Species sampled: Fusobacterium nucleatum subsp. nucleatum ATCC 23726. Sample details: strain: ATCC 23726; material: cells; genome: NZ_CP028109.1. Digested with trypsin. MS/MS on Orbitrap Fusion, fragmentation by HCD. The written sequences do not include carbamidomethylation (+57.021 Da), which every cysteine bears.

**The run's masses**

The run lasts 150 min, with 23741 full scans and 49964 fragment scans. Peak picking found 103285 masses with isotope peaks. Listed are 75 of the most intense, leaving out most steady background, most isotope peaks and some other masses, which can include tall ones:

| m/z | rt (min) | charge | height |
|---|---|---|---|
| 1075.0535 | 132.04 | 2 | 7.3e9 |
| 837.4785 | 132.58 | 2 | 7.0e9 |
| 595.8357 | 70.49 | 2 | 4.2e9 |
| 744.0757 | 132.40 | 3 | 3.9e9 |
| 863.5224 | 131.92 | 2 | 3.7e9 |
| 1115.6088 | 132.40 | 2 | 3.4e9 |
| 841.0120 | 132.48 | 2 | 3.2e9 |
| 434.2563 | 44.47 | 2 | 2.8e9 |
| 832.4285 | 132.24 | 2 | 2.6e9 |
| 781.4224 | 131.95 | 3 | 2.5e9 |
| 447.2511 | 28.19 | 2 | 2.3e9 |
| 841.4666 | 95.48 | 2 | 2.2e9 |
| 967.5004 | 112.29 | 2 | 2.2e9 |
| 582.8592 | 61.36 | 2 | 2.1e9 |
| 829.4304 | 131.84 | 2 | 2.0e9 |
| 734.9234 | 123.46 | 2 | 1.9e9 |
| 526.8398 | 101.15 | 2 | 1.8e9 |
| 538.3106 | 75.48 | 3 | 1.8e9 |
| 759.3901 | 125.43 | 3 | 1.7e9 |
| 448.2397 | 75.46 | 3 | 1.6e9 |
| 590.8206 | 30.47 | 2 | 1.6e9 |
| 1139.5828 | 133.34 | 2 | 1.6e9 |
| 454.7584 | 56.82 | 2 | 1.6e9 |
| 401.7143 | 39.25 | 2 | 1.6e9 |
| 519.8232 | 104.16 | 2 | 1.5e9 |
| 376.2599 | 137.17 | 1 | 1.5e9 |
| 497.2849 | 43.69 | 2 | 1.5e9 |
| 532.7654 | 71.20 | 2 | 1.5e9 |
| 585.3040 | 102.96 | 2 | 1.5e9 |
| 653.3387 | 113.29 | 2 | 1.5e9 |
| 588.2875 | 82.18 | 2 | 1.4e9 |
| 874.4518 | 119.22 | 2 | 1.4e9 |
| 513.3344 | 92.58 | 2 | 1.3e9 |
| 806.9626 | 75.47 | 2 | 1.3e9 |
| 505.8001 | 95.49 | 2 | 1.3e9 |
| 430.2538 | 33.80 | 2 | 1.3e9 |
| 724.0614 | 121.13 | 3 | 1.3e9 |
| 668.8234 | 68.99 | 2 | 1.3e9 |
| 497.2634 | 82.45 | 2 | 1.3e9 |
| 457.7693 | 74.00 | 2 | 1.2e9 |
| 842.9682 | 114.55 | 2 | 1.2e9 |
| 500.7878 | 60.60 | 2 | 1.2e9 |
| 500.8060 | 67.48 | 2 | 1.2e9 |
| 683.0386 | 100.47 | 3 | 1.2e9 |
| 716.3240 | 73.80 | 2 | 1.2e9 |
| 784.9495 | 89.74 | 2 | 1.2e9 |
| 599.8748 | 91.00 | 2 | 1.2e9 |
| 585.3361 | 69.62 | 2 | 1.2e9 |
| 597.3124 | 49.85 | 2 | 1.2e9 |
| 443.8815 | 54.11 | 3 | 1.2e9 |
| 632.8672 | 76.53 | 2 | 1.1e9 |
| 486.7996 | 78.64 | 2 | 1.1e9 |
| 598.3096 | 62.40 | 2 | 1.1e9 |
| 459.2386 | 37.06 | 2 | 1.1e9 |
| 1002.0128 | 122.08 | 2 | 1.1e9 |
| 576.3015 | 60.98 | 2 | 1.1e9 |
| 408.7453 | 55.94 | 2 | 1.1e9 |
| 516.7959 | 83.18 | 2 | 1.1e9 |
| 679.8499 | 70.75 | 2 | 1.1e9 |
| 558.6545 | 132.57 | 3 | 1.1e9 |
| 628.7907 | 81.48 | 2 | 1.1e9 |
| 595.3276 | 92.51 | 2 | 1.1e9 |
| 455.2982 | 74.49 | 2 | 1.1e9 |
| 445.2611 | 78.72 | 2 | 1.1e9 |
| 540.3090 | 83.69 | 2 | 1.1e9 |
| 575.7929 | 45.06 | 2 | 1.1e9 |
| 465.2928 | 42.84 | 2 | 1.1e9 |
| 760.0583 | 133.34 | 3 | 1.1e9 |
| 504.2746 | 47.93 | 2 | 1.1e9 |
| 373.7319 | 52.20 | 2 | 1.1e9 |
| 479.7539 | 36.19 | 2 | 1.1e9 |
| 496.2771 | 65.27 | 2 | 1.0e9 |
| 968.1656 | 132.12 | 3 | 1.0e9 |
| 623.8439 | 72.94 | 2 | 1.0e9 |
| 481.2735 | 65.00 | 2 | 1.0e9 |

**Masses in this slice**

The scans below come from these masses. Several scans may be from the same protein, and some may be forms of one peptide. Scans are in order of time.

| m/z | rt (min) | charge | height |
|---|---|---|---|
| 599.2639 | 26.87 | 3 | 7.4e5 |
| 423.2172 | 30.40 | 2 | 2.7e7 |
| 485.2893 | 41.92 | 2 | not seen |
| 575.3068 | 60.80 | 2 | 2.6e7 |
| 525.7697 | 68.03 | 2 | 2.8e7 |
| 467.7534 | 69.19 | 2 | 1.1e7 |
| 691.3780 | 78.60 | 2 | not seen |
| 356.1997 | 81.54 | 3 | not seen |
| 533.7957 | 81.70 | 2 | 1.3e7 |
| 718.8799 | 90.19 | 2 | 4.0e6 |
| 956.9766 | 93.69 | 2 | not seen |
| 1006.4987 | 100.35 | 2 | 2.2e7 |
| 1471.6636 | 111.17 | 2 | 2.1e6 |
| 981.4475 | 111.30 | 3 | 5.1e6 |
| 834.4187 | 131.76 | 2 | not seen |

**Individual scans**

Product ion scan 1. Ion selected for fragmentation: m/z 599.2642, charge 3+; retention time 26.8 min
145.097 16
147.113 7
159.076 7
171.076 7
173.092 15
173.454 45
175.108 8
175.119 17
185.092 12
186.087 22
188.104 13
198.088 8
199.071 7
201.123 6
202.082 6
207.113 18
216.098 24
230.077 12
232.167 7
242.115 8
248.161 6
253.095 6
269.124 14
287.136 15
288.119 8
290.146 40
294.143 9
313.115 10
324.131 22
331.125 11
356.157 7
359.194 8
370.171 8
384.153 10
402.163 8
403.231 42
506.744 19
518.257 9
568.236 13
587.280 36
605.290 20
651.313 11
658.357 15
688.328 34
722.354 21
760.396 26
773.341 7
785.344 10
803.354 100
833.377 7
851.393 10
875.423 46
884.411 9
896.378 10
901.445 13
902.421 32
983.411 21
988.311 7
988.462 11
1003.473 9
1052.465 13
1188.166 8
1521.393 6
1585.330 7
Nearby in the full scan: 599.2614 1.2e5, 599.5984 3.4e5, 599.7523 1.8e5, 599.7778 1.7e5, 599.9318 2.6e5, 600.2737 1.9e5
Annotated peaks: -
Possible identities: unknown

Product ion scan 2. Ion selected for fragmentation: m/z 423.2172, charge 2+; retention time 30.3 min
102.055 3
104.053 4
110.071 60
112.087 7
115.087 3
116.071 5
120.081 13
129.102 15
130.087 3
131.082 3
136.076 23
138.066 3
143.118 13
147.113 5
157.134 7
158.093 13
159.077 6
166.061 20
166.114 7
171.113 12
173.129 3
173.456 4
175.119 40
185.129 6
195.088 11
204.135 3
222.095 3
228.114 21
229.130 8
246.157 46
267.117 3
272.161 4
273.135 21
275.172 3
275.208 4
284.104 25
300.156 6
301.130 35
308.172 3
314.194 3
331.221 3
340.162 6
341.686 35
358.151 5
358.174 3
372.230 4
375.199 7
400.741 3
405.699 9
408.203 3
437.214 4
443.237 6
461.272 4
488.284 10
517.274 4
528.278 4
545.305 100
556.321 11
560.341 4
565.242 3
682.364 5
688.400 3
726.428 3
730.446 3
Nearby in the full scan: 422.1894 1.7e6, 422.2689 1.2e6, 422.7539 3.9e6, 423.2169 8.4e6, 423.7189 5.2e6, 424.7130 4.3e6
Annotated peaks:
  102.055 immonium E
  110.071 immonium H
  112.087 immonium R-NH3
  136.076 immonium Y
  143.118 int(GI-CO)
  158.093 y1-NH3
  171.113 int(GI)
  175.119 y1
  195.088 int(HG)
  229.130 y2-NH3
  246.157 y2
  273.135 a2
  300.156 int(GIE)
  301.130 b2
  308.172 int(HGI)
  341.686 y6²⁺
  358.151 b3
  358.174 y3-NH3
  375.199 y3
  437.214 int(HGIE)
  488.284 y4
  528.278 y5-NH3
  545.305 y5
  682.364 y6
Possible identities:
1) YHGIEAR, 0.99
From: Peptidase, S9A/B/C family, catalytic domain protein (dap2, D5RCG9)

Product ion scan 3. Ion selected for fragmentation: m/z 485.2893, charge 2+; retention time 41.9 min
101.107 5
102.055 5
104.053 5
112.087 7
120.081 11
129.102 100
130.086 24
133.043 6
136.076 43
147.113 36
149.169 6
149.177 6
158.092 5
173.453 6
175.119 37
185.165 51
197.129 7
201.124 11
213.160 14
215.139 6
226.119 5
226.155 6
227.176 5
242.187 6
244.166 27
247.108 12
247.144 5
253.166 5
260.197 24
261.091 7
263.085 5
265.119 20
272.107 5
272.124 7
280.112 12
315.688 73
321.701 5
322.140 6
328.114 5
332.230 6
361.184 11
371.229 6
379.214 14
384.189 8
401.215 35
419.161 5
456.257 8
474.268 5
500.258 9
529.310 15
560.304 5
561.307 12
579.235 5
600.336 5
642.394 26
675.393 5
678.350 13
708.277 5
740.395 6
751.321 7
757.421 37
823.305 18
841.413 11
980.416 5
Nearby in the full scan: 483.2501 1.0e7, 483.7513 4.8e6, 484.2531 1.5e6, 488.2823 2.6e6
Annotated peaks: -
Possible identities: not identified

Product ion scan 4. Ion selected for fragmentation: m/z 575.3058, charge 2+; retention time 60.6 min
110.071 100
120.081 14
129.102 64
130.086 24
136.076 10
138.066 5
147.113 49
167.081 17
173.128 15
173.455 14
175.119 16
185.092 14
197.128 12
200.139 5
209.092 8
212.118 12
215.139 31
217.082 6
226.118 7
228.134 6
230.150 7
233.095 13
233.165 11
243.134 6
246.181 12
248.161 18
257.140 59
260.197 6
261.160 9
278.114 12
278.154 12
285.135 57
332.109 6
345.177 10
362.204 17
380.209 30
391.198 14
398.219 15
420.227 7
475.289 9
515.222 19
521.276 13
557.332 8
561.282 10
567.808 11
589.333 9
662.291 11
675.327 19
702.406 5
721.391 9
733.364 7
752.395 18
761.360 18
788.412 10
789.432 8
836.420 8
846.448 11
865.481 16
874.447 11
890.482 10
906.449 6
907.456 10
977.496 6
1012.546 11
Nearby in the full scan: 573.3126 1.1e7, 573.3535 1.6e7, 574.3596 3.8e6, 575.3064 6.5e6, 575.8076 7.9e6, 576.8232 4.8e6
Annotated peaks:
  110.071 immonium H
  120.081 immonium F
  129.102 y1-H2O
  130.086 y1-NH3
  136.076 immonium Y
  147.113 y1
  200.139 int(NL-CO)
  228.134 int(NL)
  230.150 y2-H2O
  233.165 int(FI-CO)
  248.161 y2
  257.140 a2
  261.160 int(FI)
  278.114 int(YN)
  285.135 b2
  345.177 y3-NH3
  362.204 y3
  380.209 b3-H2O
  391.198 int(IYN)
  398.219 b3
  475.289 y4
  561.282 b4
  589.333 y5
  675.327 b5
  752.395 y6
  788.412 b6
  865.481 y7
  1012.546 y8
Possible identities:
1) HFIYNLNTK, 0.99
From: Peptidase, S9A/B/C family, catalytic domain protein (dap2, D5RCG9)

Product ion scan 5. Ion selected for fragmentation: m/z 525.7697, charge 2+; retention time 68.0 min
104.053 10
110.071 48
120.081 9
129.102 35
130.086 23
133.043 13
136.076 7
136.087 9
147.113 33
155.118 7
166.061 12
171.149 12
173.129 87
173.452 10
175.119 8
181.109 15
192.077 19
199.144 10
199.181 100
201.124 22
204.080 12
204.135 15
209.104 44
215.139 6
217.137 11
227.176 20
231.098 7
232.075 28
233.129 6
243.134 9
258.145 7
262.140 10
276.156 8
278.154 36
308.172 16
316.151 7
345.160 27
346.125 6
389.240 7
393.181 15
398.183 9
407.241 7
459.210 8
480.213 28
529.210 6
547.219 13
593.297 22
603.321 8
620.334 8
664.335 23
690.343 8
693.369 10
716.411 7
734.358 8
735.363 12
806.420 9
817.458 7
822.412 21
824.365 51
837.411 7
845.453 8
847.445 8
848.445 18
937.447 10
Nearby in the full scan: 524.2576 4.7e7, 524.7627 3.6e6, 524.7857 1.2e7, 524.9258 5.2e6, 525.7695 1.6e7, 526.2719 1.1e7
Annotated peaks:
  104.053 immonium M
  129.102 y1-H2O
  130.086 y1-NH3
  133.043 immonium C(cam)
  147.113 y1
  199.181 a2
  227.176 b2
  278.154 y2
  316.151 int(LSD)
  345.160 int(ICA)
  393.181 y3
  480.213 y4
  593.297 y5
  664.335 y6
  824.365 y7
  937.447 y8
Possible identities:
1) IICALSDMK, 0.99
From: Peptidase, S9A/B/C family, catalytic domain protein (dap2, D5RCG9)

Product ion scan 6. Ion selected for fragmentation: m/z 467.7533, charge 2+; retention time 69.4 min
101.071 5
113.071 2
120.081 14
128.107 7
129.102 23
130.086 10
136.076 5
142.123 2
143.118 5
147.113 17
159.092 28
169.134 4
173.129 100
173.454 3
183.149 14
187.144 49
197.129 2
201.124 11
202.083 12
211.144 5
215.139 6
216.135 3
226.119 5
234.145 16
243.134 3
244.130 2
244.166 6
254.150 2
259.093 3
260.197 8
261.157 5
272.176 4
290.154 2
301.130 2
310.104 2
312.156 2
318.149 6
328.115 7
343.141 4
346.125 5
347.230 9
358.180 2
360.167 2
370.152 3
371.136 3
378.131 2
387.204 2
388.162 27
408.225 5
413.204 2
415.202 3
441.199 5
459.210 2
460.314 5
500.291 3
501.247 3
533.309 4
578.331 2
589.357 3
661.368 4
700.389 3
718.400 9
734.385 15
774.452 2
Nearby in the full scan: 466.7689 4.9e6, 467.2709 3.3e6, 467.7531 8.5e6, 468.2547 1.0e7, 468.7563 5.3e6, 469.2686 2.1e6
Annotated peaks:
  129.102 y1-H2O
  130.086 y1-NH3
  147.113 y1
  159.092 immonium W
  173.129 a2
  201.124 b2
  216.135 y2-H2O
  234.145 y2
  347.230 y3
  370.152 int(SNW-H2O)
  387.204 int(WIS)
  388.162 int(SNW)
  501.247 int(ISNW)
  533.309 y4
  734.385 y6
Possible identities:
1) SISNWISK, 0.80
From: Peptidase, S9A/B/C family, catalytic domain protein (dap2, D5RCG9), if the peptide is right

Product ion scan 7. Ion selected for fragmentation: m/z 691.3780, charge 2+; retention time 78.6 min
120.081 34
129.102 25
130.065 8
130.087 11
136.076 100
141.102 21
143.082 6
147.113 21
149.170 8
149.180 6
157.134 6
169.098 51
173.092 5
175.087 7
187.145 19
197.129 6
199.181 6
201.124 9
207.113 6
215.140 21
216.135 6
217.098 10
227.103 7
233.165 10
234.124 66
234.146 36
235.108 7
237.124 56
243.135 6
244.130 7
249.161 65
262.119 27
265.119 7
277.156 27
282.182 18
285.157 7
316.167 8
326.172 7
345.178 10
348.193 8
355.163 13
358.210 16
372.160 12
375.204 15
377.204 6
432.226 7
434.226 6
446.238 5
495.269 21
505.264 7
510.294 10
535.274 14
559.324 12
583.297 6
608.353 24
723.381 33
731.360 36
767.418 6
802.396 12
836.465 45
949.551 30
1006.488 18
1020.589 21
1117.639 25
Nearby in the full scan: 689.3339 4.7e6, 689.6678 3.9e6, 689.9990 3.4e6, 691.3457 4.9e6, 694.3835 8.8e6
Annotated peaks:
  129.102 y1-H2O
  130.087 y1-NH3
  136.076 immonium Y
  147.113 y1
  237.124 a2
  265.119 b2
  282.182 int(PAI)
  358.210 y4
  495.269 y5
  510.294 int(PAILD)
  559.324 y11²⁺
  608.353 y6
  723.381 y7
  836.465 y8
  949.551 y9
  1020.589 y10
  1117.639 y11
Possible identities:
1) TYPAILDIHGGPK, 0.99
From: Peptidase, S9A/B/C family, catalytic domain protein (dap2, D5RCG9)
Looks chimeric with: NFIGFAPEQTEK, charge 2, m/z 690.84; its peaks: b2 262.119, b3 375.204, y3 377.204, b4 432.226, y4 505.264, y6 731.360, y7 802.396, y9 1006.488

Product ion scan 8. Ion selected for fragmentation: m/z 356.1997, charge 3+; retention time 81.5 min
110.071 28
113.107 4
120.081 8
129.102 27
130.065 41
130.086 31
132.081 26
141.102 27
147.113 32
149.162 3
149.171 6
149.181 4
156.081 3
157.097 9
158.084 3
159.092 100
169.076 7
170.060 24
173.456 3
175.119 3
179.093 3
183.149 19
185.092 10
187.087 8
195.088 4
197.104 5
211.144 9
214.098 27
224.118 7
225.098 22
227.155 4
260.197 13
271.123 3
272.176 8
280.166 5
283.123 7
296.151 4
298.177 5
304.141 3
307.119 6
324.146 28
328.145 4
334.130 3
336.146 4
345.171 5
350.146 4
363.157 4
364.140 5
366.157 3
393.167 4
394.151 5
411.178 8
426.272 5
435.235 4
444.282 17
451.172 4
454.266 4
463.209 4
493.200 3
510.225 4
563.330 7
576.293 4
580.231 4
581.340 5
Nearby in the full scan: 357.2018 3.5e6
Annotated peaks:
  110.071 immonium H
  129.102 y1-H2O
  130.086 y1-NH3
  147.113 y1
  159.092 immonium W
  260.197 y2
  272.176 a2
  280.166 int(SPL-H2O)
  298.177 int(SPL)
  393.167 int(WHS-H2O)
  411.178 int(WHS)
  426.272 y4-H2O
  435.235 int(HSPL)
  444.282 y4
  510.225 int(WWH)
  563.330 y5-H2O
  581.340 y5
Possible identities:
1) LWWHSPLK, 0.95
From: Peptidase, S9A/B/C family, catalytic domain protein (dap2, D5RCG9)

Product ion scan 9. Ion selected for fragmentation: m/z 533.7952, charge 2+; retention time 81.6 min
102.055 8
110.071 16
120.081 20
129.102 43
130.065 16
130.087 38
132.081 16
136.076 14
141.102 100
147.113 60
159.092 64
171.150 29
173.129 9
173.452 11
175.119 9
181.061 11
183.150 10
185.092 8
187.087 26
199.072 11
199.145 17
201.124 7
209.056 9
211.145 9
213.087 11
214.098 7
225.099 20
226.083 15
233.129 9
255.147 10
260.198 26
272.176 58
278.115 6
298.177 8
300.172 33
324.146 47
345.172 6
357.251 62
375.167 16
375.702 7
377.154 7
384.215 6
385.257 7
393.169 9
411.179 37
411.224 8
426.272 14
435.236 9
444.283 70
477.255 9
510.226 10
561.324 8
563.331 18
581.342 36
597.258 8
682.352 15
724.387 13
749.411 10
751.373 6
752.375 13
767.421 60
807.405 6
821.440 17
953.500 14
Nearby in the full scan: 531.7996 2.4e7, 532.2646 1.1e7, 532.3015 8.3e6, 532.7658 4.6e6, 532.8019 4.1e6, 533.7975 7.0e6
Same neutral mass as scan 8, at another charge and at about the same time. The peaks in common include scan 8's y1, y2, y4 and y5.
Annotated peaks:
  110.071 immonium H
  129.102 y1-H2O
  130.087 y1-NH3
  147.113 y1
  159.092 immonium W
  183.150 int(PL-CO)
  185.092 int(SP)
  211.145 int(PL)
  225.099 int(HS)
  260.198 y2
  272.176 a2
  298.177 int(SPL)
  300.172 b2
  324.146 int(WH)
  357.251 y3
  375.702 y6-NH3²⁺
  384.215 y6²⁺
  393.169 int(WHS-H2O)
  411.179 int(WHS)
  426.272 y4-H2O
  435.236 int(HSPL)
  444.283 y4
  477.255 y7²⁺
  510.226 int(WWH)
  563.331 y5-H2O
  581.342 y5
  597.258 int(WWHS)
  749.411 y6-H2O
  767.421 y6
  953.500 y7
Possible identities:
1) LWWHSPLK, 0.99
From: Peptidase, S9A/B/C family, catalytic domain protein (dap2, D5RCG9)

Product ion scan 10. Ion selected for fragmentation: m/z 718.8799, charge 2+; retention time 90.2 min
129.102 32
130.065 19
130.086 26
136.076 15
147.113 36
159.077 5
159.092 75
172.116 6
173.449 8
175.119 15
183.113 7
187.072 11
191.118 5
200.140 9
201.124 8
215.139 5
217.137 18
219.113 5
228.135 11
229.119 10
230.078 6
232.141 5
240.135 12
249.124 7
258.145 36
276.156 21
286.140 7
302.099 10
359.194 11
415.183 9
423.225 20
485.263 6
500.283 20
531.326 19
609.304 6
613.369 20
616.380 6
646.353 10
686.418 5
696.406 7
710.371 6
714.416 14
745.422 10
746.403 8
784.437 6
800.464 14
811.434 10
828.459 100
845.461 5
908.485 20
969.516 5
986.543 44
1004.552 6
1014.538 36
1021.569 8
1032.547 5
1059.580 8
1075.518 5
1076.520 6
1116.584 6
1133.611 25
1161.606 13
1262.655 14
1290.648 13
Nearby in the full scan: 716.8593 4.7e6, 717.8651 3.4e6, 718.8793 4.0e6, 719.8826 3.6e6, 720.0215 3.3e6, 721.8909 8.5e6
Annotated peaks:
  129.102 y1-H2O
  130.086 y1-NH3
  147.113 y1
  159.092 immonium W
  215.139 int(LT)
  258.145 y2-H2O
  276.156 y2
  423.225 y3
  500.283 b4
  609.304 y4
  613.369 b5
  686.418 a6
  696.406 b6-H2O
  710.371 prec-NH3²⁺
  714.416 b6
  800.464 a7
  811.434 b7-NH3
  828.459 b7
  986.543 a8
  1014.538 b8
  1133.611 a9
  1161.606 b9
  1262.655 a10
  1290.648 b10
Possible identities:
1) RLTEITNWFEK, 0.99
From: Peptidase, S9A/B/C family, catalytic domain protein (dap2, D5RCG9)

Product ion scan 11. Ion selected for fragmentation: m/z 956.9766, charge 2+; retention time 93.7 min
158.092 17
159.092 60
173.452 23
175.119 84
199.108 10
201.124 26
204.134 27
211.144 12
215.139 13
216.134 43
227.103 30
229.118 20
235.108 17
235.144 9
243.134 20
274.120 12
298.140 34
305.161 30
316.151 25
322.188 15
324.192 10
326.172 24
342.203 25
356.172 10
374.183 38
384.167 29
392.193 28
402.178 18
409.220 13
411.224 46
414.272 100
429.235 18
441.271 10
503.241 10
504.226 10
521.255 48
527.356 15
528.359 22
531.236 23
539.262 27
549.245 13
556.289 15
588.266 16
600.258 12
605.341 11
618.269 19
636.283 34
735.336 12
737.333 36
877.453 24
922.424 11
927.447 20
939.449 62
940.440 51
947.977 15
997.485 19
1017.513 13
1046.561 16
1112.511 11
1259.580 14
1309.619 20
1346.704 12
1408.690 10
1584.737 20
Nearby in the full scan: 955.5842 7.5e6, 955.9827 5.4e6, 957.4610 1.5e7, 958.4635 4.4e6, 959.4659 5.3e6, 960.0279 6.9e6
Annotated peaks:
  201.124 b2
  503.241 y5-H2O
  504.226 y5-NH3
  521.255 y5
  618.269 y6-H2O
  636.283 y6
  737.333 y7
  947.977 prec-H2O²⁺
  997.485 y9
  1112.511 y10
  1259.580 y11
  1584.737 y14
Possible identities:
1) ISKPEVFDFITN[+0.9840]GDTTK, 0.98
From: Peptidase, S9A/B/C family, catalytic domain protein (dap2, D5RCG9)

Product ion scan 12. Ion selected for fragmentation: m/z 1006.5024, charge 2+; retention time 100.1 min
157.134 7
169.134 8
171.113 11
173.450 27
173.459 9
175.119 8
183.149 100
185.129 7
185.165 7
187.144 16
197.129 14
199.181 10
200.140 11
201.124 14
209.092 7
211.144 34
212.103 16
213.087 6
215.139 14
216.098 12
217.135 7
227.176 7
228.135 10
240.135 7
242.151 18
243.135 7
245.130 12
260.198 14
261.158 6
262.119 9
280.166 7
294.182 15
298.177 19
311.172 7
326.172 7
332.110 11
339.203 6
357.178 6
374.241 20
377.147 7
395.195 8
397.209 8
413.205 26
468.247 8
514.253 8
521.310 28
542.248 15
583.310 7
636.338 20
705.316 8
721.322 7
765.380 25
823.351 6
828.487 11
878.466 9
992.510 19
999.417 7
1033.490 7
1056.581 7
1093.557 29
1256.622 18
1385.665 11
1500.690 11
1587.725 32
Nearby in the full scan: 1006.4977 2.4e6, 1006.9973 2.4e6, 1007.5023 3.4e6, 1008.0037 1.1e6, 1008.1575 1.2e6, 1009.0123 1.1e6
Annotated peaks:
  187.144 a2
  197.129 b2-H2O
  215.139 b2
  260.198 y2
  280.166 int(PIS-H2O)
  294.182 b3-H2O
  298.177 int(PIS)
  332.110 int(SDE)
  357.178 int(NIE)
  374.241 y3
  377.147 int(DFN)
  413.205 int(PISD)
  521.310 y4
  542.248 int(PISDE)
  636.338 y5
  705.316 int(PISDEY)
  765.380 y6
  878.466 y7
  992.510 y8
  1093.557 y9
  1256.622 y10
  1385.665 y11
  1500.690 y12
  1587.725 y13
Possible identities:
1) LTPISDEYTNIEDFNIK, 0.99
From: Peptidase, S9A/B/C family, catalytic domain protein (dap2, D5RCG9)

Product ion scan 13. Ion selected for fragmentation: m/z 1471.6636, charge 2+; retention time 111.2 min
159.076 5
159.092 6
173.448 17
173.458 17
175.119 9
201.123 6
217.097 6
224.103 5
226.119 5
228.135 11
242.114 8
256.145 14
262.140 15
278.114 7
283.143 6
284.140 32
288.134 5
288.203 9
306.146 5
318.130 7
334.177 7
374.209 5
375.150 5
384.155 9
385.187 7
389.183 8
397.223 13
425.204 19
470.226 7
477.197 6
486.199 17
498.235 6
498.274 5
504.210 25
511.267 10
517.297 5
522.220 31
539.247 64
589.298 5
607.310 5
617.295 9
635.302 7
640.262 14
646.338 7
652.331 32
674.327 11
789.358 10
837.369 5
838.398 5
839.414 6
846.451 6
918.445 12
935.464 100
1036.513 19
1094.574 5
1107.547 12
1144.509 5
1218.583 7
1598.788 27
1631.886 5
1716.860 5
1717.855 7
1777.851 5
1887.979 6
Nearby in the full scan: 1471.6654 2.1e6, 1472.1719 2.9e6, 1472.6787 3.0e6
Annotated peaks:
  159.076 int(GT)
  159.092 immonium W
  228.135 int(IN)
  256.145 int(PW-CO)
  262.140 y2
  278.114 int(NY)
  284.140 int(PW)
  288.134 b3-H2O
  306.146 b3
  318.130 int(TTD)
  334.177 int(IGY)
  375.150 int(GTTD)
  384.155 int(GYY)
  385.187 int(TPW)
  389.183 b4-H2O
  397.223 int(PWI)
  425.204 y3
  498.274 int(TPWI)
  504.210 b5-H2O
  511.267 int(PWIN)
  522.220 b5
  539.247 y4
  607.310 a6
  617.295 b6-H2O
  635.302 b6
  652.331 y5
  674.327 int(PWINY)
  789.358 int(PWINYD)
  918.445 y7-NH3
  935.464 y7
  1036.513 y8
  1107.547 y9
  1218.583 y10-NH3
Possible identities:
1) FGTTDIGYYFNADQNQATPWINYDK, 0.90
From: Peptidase, S9A/B/C family, catalytic domain protein (dap2, D5RCG9)

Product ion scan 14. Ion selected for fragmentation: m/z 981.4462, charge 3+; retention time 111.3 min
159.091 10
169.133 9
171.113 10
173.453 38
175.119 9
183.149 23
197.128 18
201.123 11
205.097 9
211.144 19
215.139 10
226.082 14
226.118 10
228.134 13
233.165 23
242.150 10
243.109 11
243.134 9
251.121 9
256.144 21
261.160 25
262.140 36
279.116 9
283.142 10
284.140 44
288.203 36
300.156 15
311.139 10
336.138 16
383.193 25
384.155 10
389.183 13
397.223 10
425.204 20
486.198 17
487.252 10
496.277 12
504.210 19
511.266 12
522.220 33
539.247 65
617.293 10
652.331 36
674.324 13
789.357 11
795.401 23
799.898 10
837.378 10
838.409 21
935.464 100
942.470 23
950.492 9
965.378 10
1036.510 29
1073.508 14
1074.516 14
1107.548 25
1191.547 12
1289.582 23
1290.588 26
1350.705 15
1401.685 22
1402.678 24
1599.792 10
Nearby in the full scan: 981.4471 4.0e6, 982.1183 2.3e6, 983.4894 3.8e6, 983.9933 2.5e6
The same neutral mass as scan 13, in a different charge state and at about the same time. The peaks in common include that scan's b5, y2, y3, y4, y5, y7, y8 and y9.
Annotated peaks:
  159.091 immonium W
  205.097 b2
  262.140 y2
  384.155 int(GYY)
  389.183 b4-H2O
  397.223 int(PWI)
  425.204 y3
  486.198 int(DQNQ)
  504.210 b5-H2O
  511.266 int(PWIN)
  522.220 b5
  539.247 y4
  617.293 b6-H2O
  652.331 y5
  789.357 int(PWINYD)
  837.378 b8-H2O
  838.409 y6
  935.464 y7
  1036.510 y8
  1107.548 y9
Possible identities:
1) FGTTDIGYYFNADQNQATPWINYDK, 0.90
From: Peptidase, S9A/B/C family, catalytic domain protein (dap2, D5RCG9)

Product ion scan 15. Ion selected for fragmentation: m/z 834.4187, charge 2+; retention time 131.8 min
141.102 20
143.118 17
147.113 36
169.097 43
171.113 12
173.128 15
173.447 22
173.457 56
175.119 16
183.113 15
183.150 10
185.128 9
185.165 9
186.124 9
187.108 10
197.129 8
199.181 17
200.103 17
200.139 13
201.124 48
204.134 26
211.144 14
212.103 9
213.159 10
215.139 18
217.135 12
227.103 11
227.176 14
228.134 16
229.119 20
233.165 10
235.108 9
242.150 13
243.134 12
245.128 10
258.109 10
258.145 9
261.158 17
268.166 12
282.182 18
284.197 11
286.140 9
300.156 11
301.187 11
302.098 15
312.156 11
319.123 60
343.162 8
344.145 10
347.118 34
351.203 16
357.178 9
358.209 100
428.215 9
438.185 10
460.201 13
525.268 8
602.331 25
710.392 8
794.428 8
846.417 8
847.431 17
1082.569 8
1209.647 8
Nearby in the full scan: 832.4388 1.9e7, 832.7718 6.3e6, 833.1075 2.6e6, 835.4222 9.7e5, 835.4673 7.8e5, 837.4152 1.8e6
Annotated peaks:
  147.113 y1
  319.123 a2
  347.118 b2
  460.201 b3
  710.392 y6
Possible identities:
1) CWLAEGLQMFTALK, 0.90
From: Peptidase, S9A/B/C family, catalytic domain protein (dap2, D5RCG9)
Looks chimeric with: AQLDDTVDLAFEGFMDGAPFPGGK, charge 3, m/z 833.39; its peaks: b2 200.103, y2 204.134, y3 261.158, y4 358.209, b4 428.215, y6 602.331

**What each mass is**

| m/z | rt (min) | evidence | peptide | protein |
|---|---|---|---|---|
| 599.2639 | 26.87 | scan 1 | no label | - |
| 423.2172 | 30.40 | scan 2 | YHGIEAR | dap2 |
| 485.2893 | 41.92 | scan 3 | no label | - |
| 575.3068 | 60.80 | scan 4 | HFIYNLNTK | dap2 |
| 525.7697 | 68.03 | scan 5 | IICALSDMK | dap2 |
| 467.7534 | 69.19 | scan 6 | SISNWISK (uncertain) | dap2, if the peptide is right |
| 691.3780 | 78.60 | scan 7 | TYPAILDIHGGPK | dap2 |
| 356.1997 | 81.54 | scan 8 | LWWHSPLK | dap2 |
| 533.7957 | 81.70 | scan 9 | LWWHSPLK | dap2 |
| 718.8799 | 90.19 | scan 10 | RLTEITNWFEK | dap2 |
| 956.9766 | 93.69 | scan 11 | ISKPEVFDFITN[+0.9840]GDTTK | dap2 |
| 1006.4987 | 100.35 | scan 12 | LTPISDEYTNIEDFNIK | dap2 |
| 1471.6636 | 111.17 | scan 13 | FGTTDIGYYFNADQNQATPWINYDK | dap2 |
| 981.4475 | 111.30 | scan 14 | FGTTDIGYYFNADQNQATPWINYDK | dap2 |
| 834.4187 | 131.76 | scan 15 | CWLAEGLQMFTALK | dap2 |

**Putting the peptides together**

- Scans 2, 4, 5, 7, 8, 9, 10, 11, 12, 13, 14 and 15: 10 peptides of Peptidase, S9A/B/C family, catalytic domain protein (dap2, D5RCG9). These scans cover residues 43-51, 197-213, 265-273, 403-419, 433-445, 552-584, 604-624 and 647-657 of its 660 residues. Scan 6 may belong here too.